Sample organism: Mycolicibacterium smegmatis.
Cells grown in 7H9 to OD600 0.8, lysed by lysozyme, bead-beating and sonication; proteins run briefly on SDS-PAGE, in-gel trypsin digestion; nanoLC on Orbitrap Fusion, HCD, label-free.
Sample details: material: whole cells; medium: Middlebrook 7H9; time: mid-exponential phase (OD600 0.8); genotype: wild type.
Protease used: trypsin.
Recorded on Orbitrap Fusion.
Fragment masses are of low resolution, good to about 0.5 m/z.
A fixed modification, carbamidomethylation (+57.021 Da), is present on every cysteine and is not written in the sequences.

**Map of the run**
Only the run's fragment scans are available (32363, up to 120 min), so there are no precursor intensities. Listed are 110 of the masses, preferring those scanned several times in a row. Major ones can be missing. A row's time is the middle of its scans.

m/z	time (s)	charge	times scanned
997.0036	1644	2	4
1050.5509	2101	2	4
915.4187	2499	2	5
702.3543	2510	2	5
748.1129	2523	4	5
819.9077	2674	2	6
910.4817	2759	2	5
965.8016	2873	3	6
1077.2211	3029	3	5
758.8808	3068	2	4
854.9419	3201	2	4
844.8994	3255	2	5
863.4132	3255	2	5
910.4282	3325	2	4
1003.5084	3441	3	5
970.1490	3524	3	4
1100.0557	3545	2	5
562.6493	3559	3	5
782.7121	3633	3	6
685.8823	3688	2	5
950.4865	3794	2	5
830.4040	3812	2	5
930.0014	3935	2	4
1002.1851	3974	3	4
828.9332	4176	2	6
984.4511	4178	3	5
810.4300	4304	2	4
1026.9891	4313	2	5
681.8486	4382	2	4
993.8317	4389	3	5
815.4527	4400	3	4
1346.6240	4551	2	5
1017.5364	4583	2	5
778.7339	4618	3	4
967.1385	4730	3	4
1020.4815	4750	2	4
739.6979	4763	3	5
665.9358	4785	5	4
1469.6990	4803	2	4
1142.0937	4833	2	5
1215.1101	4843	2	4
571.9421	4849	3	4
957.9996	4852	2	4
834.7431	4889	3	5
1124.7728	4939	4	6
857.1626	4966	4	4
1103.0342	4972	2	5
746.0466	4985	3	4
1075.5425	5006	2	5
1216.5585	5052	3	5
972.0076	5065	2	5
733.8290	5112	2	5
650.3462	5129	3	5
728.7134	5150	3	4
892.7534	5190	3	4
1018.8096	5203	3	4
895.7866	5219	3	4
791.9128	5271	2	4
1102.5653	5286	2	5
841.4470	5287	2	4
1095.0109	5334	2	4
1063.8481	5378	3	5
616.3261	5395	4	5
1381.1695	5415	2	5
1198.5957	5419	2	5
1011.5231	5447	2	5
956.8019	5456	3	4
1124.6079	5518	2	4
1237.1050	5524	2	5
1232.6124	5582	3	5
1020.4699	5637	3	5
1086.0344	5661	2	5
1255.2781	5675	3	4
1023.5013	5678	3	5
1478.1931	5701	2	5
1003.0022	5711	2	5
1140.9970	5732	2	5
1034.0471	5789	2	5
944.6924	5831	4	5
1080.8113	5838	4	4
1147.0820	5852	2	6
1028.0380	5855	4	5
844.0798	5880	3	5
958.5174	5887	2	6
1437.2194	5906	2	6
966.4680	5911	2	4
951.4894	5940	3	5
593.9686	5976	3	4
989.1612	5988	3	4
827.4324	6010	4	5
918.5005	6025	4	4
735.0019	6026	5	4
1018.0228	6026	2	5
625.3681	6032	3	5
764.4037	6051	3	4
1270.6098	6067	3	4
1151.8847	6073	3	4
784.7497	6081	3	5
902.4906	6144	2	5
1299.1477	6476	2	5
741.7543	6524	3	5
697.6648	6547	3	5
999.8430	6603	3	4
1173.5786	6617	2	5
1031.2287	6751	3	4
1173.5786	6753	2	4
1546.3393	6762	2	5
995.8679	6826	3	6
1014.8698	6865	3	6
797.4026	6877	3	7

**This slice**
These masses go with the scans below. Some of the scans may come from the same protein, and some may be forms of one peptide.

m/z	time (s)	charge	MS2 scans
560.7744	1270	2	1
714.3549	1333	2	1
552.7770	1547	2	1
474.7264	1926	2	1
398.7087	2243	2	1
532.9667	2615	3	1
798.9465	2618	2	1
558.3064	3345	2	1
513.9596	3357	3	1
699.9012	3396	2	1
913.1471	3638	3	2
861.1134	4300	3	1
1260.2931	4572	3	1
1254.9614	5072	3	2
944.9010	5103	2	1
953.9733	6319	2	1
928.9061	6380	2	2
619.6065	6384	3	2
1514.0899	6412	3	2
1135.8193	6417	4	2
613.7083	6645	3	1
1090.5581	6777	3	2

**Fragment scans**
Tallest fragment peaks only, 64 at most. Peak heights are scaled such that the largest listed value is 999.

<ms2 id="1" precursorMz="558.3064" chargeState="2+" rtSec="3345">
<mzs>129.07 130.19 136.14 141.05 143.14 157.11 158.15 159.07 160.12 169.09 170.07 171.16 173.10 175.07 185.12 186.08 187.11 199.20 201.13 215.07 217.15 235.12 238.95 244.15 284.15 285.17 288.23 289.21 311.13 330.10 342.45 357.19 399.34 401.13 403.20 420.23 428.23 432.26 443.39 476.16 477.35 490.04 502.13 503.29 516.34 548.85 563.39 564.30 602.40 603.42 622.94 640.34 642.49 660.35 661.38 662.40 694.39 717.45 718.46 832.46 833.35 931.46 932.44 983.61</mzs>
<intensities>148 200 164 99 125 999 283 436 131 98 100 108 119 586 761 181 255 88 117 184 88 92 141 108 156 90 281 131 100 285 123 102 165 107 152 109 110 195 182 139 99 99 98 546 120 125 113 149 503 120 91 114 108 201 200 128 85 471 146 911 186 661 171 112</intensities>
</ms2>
Fragment annotation:
mz,ion
157.11,a2 or y1-H2O
175.07,y1
185.12,b2
284.15,b3
399.34,b4
432.26,y4
503.29,y5
602.40,y6
603.42,y6 isotope
717.45,y7
718.46,y7 isotope
832.46,y8
833.35,y8 isotope
931.46,y9
932.44,y9 isotope
Peptide call: ALVDDVAASVR
Match confidence: 0.99

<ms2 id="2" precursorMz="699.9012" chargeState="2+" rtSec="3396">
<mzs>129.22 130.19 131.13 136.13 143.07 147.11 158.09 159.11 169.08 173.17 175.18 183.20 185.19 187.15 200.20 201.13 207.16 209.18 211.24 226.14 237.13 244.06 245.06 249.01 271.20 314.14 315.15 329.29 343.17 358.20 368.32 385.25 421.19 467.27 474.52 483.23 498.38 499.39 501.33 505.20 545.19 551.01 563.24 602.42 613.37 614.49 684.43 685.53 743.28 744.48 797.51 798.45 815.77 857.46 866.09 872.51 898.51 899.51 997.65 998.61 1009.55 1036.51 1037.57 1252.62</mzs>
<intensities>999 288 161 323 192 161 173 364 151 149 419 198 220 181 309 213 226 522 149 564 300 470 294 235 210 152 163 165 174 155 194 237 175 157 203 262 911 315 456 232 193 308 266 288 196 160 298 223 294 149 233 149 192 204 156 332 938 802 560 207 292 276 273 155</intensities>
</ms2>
Fragment annotation:
mz,ion
158.09,y1-NH3
159.11,b2
175.18,y1
271.20,y2-NH3
358.20,b7²⁺
368.32,y3-NH3
385.25,y3 or b4-NH3
483.23,b5-H2O
498.38,y4
499.39,y4 isotope
501.33,b5
602.42,b6
613.37,y5
684.43,y6
797.51,y7
798.45,y7 isotope
898.51,y8
997.65,y9
998.61,y9 isotope
Peptide call: SADKVTLADLPLR
Match confidence: 0.99

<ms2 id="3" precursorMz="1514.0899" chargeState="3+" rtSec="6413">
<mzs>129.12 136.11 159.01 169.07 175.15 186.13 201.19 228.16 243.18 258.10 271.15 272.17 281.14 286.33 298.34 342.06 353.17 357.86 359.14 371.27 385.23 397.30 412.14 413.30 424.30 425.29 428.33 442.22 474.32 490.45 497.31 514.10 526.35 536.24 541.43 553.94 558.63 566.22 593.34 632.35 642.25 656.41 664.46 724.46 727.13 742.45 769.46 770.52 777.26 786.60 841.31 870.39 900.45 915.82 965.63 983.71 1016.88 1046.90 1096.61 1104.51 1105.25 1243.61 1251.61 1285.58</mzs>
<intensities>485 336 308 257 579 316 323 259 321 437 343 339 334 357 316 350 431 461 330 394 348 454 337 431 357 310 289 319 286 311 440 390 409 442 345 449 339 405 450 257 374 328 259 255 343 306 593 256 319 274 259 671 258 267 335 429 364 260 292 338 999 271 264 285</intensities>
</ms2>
Fragment annotation:
mz,ion
136.11,immonium Y
159.01,immonium W
169.07,b2-NH3
175.15,y1
186.13,b2
271.15,a3
385.23,b7²⁺
428.33,b4
536.24,y4
593.34,y5
656.41,b6
769.46,b7
770.52,b7 isotope
870.39,b8
983.71,b9
1285.58,y22-NH3²⁺ or y22-H2O²⁺
Peptide call: GKLEDLLTIPLADSSLTWSPEEIHEEVDNNCQSILGYVVR
Match confidence: 0.90

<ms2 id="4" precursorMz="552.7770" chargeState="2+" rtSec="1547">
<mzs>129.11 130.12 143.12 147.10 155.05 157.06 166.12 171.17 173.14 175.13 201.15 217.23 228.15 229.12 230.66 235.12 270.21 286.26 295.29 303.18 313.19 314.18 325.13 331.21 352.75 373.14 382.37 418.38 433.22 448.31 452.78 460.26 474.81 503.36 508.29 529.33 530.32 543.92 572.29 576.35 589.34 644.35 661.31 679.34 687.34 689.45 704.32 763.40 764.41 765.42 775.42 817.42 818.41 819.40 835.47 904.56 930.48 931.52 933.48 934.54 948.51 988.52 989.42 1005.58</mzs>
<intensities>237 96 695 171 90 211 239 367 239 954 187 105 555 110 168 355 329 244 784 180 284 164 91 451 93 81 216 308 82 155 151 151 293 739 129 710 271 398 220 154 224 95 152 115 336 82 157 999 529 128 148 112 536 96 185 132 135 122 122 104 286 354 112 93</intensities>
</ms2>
Fragment annotation:
mz,ion
129.11,a2
157.06,b2
175.13,y1
270.21,b3
295.29,y4²⁺
313.19,y2-H2O
331.21,y2
352.75,y5²⁺
418.38,y6²⁺
460.26,y3
474.81,y7²⁺
503.36,y8²⁺
543.92,prec-H2O²⁺
572.29,y4-NH3
589.34,y4
704.32,y5
817.42,y6-H2O
835.47,y6
930.48,b8
948.51,y7
1005.58,y8
Peptide call: VGIMDEERR
Match confidence: 0.99

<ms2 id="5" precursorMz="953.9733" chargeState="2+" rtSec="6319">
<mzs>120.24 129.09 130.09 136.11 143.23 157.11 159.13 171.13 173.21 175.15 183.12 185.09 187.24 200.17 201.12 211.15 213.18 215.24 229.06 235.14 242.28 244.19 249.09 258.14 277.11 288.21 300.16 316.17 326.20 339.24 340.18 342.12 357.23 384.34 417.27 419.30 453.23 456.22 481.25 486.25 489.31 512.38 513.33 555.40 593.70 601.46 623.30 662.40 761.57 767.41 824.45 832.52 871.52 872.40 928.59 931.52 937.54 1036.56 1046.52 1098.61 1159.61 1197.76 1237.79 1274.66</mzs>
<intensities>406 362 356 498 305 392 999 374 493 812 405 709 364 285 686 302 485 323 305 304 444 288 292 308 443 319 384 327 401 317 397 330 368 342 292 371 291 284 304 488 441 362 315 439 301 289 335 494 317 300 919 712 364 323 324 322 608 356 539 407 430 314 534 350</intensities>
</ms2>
Fragment annotation:
mz,ion
120.24,immonium F
157.11,y1-H2O
173.21,a2
175.15,y1
183.12,b2-H2O
201.12,b2
288.21,a3
316.17,b3
662.40,y6
761.57,y7
832.52,y8
931.52,y9
1046.52,y10
1159.61,y11
1274.66,y12
Peptide call: AEDFGLDIDVAVSAVTER
Match confidence: 0.99

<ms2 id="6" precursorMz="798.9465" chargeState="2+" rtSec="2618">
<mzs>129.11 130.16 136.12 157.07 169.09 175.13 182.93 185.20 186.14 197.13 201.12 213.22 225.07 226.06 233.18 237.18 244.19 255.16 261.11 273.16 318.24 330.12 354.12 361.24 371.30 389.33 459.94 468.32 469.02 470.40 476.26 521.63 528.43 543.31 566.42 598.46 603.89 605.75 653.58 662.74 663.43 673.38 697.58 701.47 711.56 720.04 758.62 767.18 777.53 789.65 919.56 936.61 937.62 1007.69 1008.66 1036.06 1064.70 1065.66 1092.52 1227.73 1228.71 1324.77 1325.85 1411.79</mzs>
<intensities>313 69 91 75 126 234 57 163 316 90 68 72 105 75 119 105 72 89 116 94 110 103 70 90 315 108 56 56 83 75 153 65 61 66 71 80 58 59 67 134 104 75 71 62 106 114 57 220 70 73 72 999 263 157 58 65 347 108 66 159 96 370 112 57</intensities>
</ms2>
Fragment annotation:
mz,ion
136.12,immonium Y
157.07,y1-H2O
169.09,b2-NH3
175.13,y1
186.14,b2
255.16,b3-H2O
273.16,b3
371.30,y3
469.02,y8²⁺
470.40,y4
598.46,y5
662.74,y12²⁺ or b13²⁺
697.58,y13-H2O²⁺
711.56,y6
758.62,b8
919.56,y8-NH3
936.61,y8
937.62,y8 isotope
1007.69,y9
1008.66,y9 isotope
1064.70,y10
1065.66,y10 isotope
1227.73,y11
1228.71,y11 isotope
1324.77,y12
1325.85,y12 isotope
1411.79,y13
Peptide call: GKSPYGAPQLQVPVR
Match confidence: 0.99

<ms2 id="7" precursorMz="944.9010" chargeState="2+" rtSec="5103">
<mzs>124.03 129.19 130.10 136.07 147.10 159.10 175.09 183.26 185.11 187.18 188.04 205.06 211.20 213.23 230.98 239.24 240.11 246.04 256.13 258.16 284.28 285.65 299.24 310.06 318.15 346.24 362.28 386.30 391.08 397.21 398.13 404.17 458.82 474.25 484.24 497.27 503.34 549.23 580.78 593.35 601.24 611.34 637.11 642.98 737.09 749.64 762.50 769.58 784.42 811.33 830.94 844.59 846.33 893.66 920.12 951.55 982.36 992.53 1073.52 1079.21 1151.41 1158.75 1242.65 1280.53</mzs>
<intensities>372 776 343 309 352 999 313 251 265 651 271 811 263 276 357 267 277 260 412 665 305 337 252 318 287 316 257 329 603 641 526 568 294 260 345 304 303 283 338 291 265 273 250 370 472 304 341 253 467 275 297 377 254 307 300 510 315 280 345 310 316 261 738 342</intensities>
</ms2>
Fragment annotation:
mz,ion
147.10,y1
159.10,immonium W
205.06,b2
391.08,b3
404.17,y3
503.34,y4
951.55,y8
1280.53,y11
Peptide call: GM[Oxidation]WAM[Oxidation]TDLMADMVEQK
Match confidence: 0.98

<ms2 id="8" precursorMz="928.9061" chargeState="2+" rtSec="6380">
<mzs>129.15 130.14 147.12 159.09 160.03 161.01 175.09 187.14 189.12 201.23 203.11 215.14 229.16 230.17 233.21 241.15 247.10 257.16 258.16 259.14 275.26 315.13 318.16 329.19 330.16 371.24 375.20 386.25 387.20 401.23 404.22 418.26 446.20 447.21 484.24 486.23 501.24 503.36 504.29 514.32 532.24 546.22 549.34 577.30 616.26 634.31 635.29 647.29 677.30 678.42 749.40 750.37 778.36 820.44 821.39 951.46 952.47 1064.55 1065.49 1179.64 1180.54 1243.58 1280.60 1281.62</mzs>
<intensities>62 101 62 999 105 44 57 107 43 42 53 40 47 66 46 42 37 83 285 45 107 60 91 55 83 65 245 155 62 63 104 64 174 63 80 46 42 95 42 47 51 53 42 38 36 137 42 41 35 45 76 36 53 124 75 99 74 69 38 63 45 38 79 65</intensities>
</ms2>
Relative to scan 7, this peptide measures about 31.99 Da lighter. The peaks in common include that scan's y1, y3, y4, y8 and y11.
Fragment annotation:
mz,ion
129.15,y1-H2O
130.14,y1-NH3
147.12,y1
159.09,immonium W
189.12,b2
257.16,y2-H2O
258.16,y2-NH3
275.26,y2
375.20,b3
386.25,y3-H2O
404.22,y3
418.26,a4
446.20,b4
447.21,b4 isotope
486.23,y4-NH3
503.36,y4
504.29,y4 isotope
549.34,a5
577.30,b5
616.26,y5-H2O
634.31,y5
635.29,y5 isotope
678.42,b6
749.40,y6
750.37,y6 isotope
820.44,y7
821.39,y7 isotope
951.46,y8
952.47,y8 isotope
1064.55,y9
1065.49,y9 isotope
1179.64,y10
1180.54,y10 isotope
1280.60,y11
1281.62,y11 isotope
Peptide call: GMWAMTDLMADMVEQK
Match confidence: 0.99

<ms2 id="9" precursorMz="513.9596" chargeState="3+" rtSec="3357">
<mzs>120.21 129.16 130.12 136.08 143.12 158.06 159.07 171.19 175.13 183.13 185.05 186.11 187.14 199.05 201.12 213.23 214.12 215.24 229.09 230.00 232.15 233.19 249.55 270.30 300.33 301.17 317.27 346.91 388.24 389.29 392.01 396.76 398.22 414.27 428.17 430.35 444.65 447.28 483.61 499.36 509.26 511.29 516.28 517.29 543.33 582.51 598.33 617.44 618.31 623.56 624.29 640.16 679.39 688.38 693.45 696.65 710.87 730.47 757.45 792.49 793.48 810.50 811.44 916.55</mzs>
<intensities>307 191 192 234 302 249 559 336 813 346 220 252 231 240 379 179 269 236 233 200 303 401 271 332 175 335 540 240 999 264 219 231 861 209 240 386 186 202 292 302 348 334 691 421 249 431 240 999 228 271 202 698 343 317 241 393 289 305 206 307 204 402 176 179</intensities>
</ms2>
Fragment annotation:
mz,ion
136.08,immonium Y
159.07,y3²⁺
175.13,y1
183.13,a2
317.27,y3
388.24,y4
389.29,y4 isotope
396.76,b7-H2O²⁺
511.29,b4
516.28,y5
617.44,y6
618.31,y6 isotope
624.29,b5
693.45,b6-H2O
730.47,y7
810.50,b7
811.44,b7 isotope
916.55,y9
Peptide call: LPYHLSVLTQAAAR
Match confidence: 0.99

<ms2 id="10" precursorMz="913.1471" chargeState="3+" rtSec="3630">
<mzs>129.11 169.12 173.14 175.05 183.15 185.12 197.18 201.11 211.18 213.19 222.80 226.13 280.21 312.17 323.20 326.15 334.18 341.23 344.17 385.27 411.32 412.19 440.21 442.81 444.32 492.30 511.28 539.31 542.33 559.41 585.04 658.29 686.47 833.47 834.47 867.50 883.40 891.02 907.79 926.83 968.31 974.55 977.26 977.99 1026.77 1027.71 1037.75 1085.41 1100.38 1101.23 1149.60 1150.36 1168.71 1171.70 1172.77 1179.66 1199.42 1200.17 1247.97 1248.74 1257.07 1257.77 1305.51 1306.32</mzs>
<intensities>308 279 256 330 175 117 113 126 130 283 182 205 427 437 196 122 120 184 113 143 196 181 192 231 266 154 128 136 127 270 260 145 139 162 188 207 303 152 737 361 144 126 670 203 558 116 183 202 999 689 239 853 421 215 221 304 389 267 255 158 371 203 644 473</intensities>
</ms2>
Fragment annotation:
mz,ion
175.05,y1
222.80,y3²⁺
226.13,b2
280.21,y4²⁺
323.20,b3-H2O
341.23,b3
440.21,b4
444.32,y3
492.30,y8²⁺
539.31,b5
542.33,y4-NH3
559.41,y4
686.47,b6
834.47,y15²⁺ or b16²⁺
867.50,y7-NH3
883.40,y16²⁺
926.83,y17²⁺
977.26,y18²⁺
1026.77,y19²⁺
1100.38,y20²⁺
1149.60,y21²⁺
1199.42,y22²⁺
1257.07,y23²⁺
1305.51,y24²⁺
Peptide call: KPDVVFVTSPNNPSGQSVPLDDLRR
Match confidence: 0.99

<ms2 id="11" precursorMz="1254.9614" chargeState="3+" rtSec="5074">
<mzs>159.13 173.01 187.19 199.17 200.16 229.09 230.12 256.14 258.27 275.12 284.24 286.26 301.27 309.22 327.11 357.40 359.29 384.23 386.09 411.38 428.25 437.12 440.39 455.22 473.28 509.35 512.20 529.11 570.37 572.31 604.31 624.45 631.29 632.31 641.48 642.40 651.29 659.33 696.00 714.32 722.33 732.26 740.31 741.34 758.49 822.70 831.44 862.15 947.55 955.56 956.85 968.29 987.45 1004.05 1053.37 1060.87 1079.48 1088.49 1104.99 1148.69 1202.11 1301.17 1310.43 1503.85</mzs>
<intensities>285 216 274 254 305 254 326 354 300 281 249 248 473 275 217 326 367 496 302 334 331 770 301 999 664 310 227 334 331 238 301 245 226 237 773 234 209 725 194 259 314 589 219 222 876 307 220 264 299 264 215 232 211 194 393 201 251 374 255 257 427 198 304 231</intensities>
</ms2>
Fragment annotation:
mz,ion
159.13,immonium W
187.19,y2-NH3
200.16,b3
275.12,y3
301.27,b4
384.23,b5-H2O
455.22,b6-H2O
473.28,b6
604.31,y6
632.31,y12²⁺
659.33,b7
732.26,y7
758.49,b8 or b22³⁺
831.44,y8
987.45,b20²⁺
1148.69,y11
Peptide call: AGATTAWVPSPTAATLHAMHYHQVDVFAVQSELAGK
Match confidence: 0.90

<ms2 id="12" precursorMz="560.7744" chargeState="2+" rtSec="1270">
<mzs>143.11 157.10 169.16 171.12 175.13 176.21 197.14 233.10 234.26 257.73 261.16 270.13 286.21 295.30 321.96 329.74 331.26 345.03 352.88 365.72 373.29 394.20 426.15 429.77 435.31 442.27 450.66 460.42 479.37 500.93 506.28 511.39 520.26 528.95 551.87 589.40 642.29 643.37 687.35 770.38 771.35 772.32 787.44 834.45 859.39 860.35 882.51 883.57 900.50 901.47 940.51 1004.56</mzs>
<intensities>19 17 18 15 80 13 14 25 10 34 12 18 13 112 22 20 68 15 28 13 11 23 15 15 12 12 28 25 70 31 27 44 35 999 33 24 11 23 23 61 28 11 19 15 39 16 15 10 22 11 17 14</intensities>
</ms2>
Against scan 4, this peptide measures about 15.99 Da heavier. Shared peaks include scan 4's y1, y2, y3, y4, y4²⁺ and y5²⁺. Shifted by that mass, divided by the ion's charge: scan 4's y8²⁺ to 511.39.
Fragment annotation:
mz,ion
175.13,y1
295.30,y4²⁺
331.26,y2
352.88,y5²⁺
460.42,y3
511.39,y8²⁺
551.87,prec-H2O²⁺
589.40,y4
643.37,b6-H2O
687.35,y5-NH3
Peptide call: VGIM[Oxidation]DEERR
Match confidence: 0.99

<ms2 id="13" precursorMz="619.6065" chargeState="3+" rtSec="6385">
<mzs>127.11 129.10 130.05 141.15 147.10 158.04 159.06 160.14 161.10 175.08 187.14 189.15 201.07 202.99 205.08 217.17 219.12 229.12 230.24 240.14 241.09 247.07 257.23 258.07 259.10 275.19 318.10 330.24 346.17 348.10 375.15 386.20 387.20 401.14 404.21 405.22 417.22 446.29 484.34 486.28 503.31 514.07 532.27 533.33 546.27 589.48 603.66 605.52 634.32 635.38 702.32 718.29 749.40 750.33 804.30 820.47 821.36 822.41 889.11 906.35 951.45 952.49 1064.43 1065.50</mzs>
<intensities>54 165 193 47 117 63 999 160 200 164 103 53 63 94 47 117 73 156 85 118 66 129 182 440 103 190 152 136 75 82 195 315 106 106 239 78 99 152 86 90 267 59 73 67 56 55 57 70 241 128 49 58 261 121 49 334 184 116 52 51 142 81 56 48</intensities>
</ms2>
The same neutral mass as scan 8, at another charge and at about the same time. Shared peaks include that scan's y2, y3, y4, y5, y6, y7, y8 and y9.
Fragment annotation:
mz,ion
129.10,y1-H2O
147.10,y1
159.06,immonium W
161.10,a2
189.15,b2
257.23,y2-H2O
258.07,y2-NH3
275.19,y2
375.15,b3
386.20,y3-H2O
404.21,y3
405.22,y3 isotope
446.29,b4
486.28,y4-NH3
503.31,y4
634.32,y5
635.38,y5 isotope
718.29,b13-H2O²⁺
749.40,y6
750.33,y6 isotope
820.47,y7
821.36,y7 isotope
906.35,b8
951.45,y8
952.49,y8 isotope
1064.43,y9
1065.50,y9 isotope
Peptide call: GMWAMTDLMADMVEQK
Match confidence: 0.99

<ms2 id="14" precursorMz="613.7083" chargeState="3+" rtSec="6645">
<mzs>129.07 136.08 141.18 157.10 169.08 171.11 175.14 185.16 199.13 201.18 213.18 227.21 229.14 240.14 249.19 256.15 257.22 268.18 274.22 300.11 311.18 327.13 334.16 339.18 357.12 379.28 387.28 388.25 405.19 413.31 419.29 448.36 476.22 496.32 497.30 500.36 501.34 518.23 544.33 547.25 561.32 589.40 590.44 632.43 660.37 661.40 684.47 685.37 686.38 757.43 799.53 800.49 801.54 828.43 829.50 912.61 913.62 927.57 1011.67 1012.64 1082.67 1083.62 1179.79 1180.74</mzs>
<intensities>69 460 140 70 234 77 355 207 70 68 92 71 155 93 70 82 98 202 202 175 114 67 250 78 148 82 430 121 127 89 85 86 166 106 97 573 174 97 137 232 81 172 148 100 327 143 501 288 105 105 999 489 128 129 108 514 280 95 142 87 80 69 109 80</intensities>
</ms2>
Fragment annotation:
mz,ion
136.08,immonium Y
157.10,y1-H2O
171.11,b2
175.14,y1
256.15,y2-H2O
257.22,y2-NH3
274.22,y2
334.16,b3
387.28,y3
388.25,y3 isotope
419.29,a4
500.36,y4
501.34,y4 isotope
518.23,b5
561.32,a6
589.40,b6
632.43,a7
660.37,b7
684.47,y6
685.37,y6 isotope
757.43,b8
799.53,y7
800.49,y7 isotope
828.43,b9
912.61,y8
913.62,y8 isotope
927.57,b10
1011.67,y9
1012.64,y9 isotope
1082.67,y10
1083.62,y10 isotope
1179.79,y11
1180.74,y11 isotope
Peptide call: LGYLAAAPAVIDALLLVR
Match confidence: 0.98

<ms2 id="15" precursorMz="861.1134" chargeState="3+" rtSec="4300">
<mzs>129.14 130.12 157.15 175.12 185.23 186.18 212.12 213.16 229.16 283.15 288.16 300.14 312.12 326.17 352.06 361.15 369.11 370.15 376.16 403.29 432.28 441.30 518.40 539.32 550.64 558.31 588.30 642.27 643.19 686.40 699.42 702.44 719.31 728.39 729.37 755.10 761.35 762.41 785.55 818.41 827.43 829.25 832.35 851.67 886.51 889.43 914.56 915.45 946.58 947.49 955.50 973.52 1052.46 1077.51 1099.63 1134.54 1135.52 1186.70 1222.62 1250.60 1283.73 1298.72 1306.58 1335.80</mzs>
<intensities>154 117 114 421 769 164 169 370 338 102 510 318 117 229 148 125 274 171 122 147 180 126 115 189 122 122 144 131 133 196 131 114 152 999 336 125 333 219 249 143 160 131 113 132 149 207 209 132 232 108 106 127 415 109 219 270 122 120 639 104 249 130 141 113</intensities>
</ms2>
Relative to scan 10, this peptide measures about 156.10 Da lighter. Shared peaks include that scan's b5, b6 and y1. Shifted by that mass: that scan's y3 to 288.16 (y2 here), y4 to 403.29 (y3 here).
Fragment annotation:
mz,ion
157.15,y1-H2O
175.12,y1
288.16,y2
403.29,y3
518.40,y4
539.32,b5
642.27,y12²⁺
686.40,b6
699.42,y13²⁺
728.39,y6
729.37,y6 isotope
761.35,b15-H2O²⁺
785.55,b7
827.43,y7
886.51,b8
914.56,y8
915.45,y8 isotope
955.50,b9-H2O
973.52,b9
1052.46,b10-H2O
1099.63,y10
1186.70,y11
1283.73,y12
1298.72,b12
Peptide call: KPDVVFVTSPNNPSGQSVPLDDLR
Match confidence: 0.99

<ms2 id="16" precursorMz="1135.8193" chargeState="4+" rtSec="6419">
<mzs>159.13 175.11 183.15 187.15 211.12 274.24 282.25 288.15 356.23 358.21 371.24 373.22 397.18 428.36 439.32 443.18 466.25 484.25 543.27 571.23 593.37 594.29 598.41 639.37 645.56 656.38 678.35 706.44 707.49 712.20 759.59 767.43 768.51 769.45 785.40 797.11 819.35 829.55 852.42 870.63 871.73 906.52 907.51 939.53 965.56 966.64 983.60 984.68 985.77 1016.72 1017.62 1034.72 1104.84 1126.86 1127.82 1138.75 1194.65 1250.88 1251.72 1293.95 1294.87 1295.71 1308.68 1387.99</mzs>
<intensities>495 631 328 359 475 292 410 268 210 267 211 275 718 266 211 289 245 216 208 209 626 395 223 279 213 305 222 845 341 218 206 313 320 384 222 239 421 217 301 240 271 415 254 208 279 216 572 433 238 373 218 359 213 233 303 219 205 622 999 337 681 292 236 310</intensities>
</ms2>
Same neutral mass as scan 3, in a different charge state and at about the same time. Shared peaks include that scan's b4, b6, b7, b8, b9, y1 and y5.
Fragment annotation:
mz,ion
159.13,immonium W
175.11,y1
187.15,y3²⁺
274.24,y2
356.23,y3-NH3
373.22,y3
428.36,b4
543.27,b5
593.37,y5
639.37,b6-NH3
656.38,b6
706.44,y6
707.49,y6 isotope
769.45,b7
819.35,y7 or y14²⁺
870.63,b8
906.52,y8
907.51,y8 isotope
965.56,b9-H2O
966.64,b9-H2O isotope
983.60,b9
984.68,b9 isotope
1016.72,y17²⁺
1034.72,y9
1194.65,y10
1250.88,y21²⁺
1293.95,y22²⁺
1308.68,y11
1387.99,b25²⁺
Peptide call: GKLEDLLTIPLADSSLTWSPEEIHEEVDNNCQSILGYVVR
Match confidence: 0.99

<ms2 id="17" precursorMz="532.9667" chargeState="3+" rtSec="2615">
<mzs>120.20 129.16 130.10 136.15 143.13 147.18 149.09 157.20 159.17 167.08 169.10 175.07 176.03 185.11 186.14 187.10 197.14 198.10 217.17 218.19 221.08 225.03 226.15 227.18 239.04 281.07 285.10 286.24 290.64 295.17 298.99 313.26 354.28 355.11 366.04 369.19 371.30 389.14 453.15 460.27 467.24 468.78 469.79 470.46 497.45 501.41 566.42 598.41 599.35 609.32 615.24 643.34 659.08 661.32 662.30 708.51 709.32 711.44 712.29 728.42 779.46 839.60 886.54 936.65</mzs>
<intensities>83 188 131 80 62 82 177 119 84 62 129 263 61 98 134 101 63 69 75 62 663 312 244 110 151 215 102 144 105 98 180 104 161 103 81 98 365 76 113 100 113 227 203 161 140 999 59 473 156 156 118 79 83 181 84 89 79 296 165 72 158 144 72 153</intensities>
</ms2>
The same neutral mass as scan 6, in a different charge state and at about the same time. The peaks in common include that scan's b2, y1, y3, y4, y5, y6, y8 and y8²⁺.
Fragment annotation:
mz,ion
136.15,immonium Y
157.20,y1-H2O
169.10,b2-NH3
175.07,y1
186.14,b2
354.28,y3-NH3
371.30,y3
468.78,y8²⁺
470.46,y4
598.41,y5
599.35,y5 isotope
643.34,b7-H2O
661.32,b7
662.30,b7 isotope
711.44,y6
712.29,y6 isotope
839.60,y7
886.54,b9
936.65,y8
Peptide call: GKSPYGAPQLQVPVR
Match confidence: 0.99

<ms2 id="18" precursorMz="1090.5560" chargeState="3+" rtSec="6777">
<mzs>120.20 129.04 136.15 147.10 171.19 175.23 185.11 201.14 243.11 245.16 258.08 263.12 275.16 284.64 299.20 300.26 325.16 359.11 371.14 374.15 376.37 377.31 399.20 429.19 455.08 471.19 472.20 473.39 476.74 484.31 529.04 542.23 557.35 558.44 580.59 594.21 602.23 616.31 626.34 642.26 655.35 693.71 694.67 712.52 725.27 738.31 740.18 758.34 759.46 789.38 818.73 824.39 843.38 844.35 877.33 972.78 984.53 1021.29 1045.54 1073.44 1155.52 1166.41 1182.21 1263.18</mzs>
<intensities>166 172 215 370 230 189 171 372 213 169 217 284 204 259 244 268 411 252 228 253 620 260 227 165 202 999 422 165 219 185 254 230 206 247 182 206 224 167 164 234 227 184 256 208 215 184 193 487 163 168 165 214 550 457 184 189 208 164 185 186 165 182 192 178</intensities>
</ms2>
Fragment annotation:
mz,ion
129.04,y1-H2O
147.10,y1
201.14,b2
258.08,y3-NH3
275.16,y3
371.14,b4
374.15,y4
471.19,y5
472.20,y5 isotope
484.31,b5
626.34,b7
642.26,y7-NH3
843.38,y9
984.53,b10
Peptide call: VTIGLAAENDAFLAAGAELAGTELQPSTSPVGAQ
Match confidence: 0.90

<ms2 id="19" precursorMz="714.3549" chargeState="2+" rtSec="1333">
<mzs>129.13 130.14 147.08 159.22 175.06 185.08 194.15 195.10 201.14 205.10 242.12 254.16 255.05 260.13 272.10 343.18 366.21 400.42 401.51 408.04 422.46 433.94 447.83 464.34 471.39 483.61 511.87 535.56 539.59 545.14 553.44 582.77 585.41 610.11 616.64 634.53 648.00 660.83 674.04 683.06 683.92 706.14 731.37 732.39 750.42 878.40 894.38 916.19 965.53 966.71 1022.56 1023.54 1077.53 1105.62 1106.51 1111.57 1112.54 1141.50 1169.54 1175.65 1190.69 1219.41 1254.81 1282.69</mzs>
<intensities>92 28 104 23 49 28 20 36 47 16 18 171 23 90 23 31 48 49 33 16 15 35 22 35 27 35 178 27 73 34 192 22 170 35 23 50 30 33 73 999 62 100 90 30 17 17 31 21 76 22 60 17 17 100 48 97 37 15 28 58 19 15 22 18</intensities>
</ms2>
Fragment annotation:
mz,ion
175.06,y1
201.14,b2
254.16,b3-H2O
343.18,b4
585.41,b6
878.40,b8
Peptide call: EAAAELHRYPDR
Match confidence: 0.99

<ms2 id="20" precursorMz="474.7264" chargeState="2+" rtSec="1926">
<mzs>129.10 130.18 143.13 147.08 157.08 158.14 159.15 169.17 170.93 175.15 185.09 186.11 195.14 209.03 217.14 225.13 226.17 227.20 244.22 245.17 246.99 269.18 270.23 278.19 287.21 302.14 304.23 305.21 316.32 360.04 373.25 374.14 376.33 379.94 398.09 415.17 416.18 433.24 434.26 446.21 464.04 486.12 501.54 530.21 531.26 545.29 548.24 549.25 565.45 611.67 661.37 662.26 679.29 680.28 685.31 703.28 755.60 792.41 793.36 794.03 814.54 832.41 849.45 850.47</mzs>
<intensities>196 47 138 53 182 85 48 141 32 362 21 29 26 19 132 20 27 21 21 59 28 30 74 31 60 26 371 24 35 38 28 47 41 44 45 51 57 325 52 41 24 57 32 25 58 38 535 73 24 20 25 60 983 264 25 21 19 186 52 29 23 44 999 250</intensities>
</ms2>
Against scan 4, this peptide measures about 156.10 Da lighter. Shared peaks include scan 4's b2, b3 and y1. Shifted by that mass: scan 4's y3 to 304.23 (y2 here), y4 to 433.24 (y3 here), y5 to 548.24 (y4 here), y6 to 679.29 (y5 here), y7 to 792.41 (y6 here).
Fragment annotation:
mz,ion
129.10,a2
157.08,b2
175.15,y1
270.23,b3
287.21,y2-NH3
304.23,y2
373.25,a4
433.24,y3
434.26,y3 isotope
530.21,y4-H2O
531.26,y4-NH3
548.24,y4
549.25,y4 isotope
661.37,y5-H2O
662.26,y5-NH3
679.29,y5
680.28,y5 isotope
792.41,y6
793.36,y6 isotope
832.41,y7-NH3
849.45,y7
850.47,y7 isotope
Peptide call: VGIMDEER
Match confidence: 0.99

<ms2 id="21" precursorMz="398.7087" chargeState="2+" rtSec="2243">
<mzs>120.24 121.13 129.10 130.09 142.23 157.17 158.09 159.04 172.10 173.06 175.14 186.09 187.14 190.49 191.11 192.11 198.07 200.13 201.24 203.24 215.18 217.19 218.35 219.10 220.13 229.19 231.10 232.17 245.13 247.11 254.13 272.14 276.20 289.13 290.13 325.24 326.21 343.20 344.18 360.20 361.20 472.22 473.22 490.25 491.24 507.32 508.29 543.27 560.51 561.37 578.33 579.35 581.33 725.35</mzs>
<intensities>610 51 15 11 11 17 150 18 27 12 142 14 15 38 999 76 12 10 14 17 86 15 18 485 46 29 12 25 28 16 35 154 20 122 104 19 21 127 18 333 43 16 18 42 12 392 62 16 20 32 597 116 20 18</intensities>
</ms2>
Fragment annotation:
mz,ion
120.24,immonium F
158.09,y1-NH3
175.14,y1
191.11,a2
215.18,y2-NH3
219.10,b2
232.17,y2
254.13,y5²⁺
272.14,b3-H2O or y3-NH3
289.13,y3
290.13,b3
343.20,y4-NH3
360.20,y4
361.20,y4 isotope
507.32,y5
508.29,b5
561.37,y6-NH3
578.33,y6
579.35,y6 isotope
Peptide call: AFAFAGGR
Match confidence: 0.99

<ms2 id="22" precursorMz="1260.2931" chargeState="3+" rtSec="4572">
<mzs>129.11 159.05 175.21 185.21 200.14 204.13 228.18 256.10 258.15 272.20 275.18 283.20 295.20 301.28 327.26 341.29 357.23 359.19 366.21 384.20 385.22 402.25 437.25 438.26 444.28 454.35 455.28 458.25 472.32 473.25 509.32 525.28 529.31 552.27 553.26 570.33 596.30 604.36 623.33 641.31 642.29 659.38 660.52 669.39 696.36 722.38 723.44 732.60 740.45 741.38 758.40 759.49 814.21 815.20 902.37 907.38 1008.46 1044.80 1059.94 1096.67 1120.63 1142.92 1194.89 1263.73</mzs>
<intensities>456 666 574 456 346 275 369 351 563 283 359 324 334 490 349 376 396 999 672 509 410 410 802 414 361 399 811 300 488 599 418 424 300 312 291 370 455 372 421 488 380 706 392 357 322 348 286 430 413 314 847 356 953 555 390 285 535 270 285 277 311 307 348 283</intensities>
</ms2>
Compared with scan 11, this peptide measures about 16.00 Da heavier. The peaks in common include that scan's b3, b4, b6, b7, y3 and y6.
Fragment annotation:
mz,ion
129.11,b2
159.05,immonium W
200.14,b3
204.13,y2
275.18,y3
283.20,b4-H2O
301.28,b4
384.20,b5-H2O
402.25,b5
455.28,b6-H2O
473.25,b6
604.36,y6
641.31,b7-H2O
659.38,b7
660.52,b7 isotope
740.45,b8-H2O
758.40,b8
759.49,b8 isotope
1263.73,y12
Peptide call: AGATTAWVPSPTAATLHAM[Oxidation]HYHQVDVFAVQSELAGK
Match confidence: 0.90

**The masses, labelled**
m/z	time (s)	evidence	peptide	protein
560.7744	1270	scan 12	VGIM[Oxidation]DEERR	glcB
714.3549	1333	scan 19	EAAAELHRYPDR	hisC
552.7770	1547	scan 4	VGIMDEERR	glcB
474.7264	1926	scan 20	VGIMDEER	glcB
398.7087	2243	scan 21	AFAFAGGR	hisC
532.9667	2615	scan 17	GKSPYGAPQLQVPVR	hisC
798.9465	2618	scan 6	GKSPYGAPQLQVPVR	hisC
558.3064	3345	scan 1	ALVDDVAASVR	hisC
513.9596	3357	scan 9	LPYHLSVLTQAAAR	hisC
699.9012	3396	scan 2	SADKVTLADLPLR	hisC
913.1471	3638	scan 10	KPDVVFVTSPNNPSGQSVPLDDLRR	hisC
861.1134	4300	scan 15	KPDVVFVTSPNNPSGQSVPLDDLR	hisC
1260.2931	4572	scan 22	AGATTAWVPSPTAATLHAM[Oxidation]HYHQVDVFAVQSELAGK	glcB
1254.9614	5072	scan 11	AGATTAWVPSPTAATLHAMHYHQVDVFAVQSELAGK	glcB
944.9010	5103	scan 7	GM[Oxidation]WAM[Oxidation]TDLMADMVEQK	glcB
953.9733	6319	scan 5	AEDFGLDIDVAVSAVTER	hisC
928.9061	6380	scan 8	GMWAMTDLMADMVEQK	glcB
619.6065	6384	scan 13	GMWAMTDLMADMVEQK	glcB
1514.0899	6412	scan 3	GKLEDLLTIPLADSSLTWSPEEIHEEVDNNCQSILGYVVR	glcB
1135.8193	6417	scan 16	GKLEDLLTIPLADSSLTWSPEEIHEEVDNNCQSILGYVVR	glcB
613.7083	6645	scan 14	LGYLAAAPAVIDALLLVR	hisC
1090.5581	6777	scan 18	VTIGLAAENDAFLAAGAELAGTELQPSTSPVGAQ	hisC

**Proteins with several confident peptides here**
- Scans 1, 2, 5, 6, 9, 10, 14, 15, 17, 18, 19 and 21: 11 peptides of Histidinol-phosphate aminotransferase (hisC, A0QX82). These scans cover residues 2-14, 19-33, 46-68, 145-187, 232-271 and 346-379 of its 379 residues.
- Scans 3, 4, 7, 8, 11, 12, 13, 16, 20 and 22: 5 peptides of Malate synthase G (glcB, I7FMS9). These scans cover residues 432-440, 517-532, 538-573 and 576-615 of its 732 residues.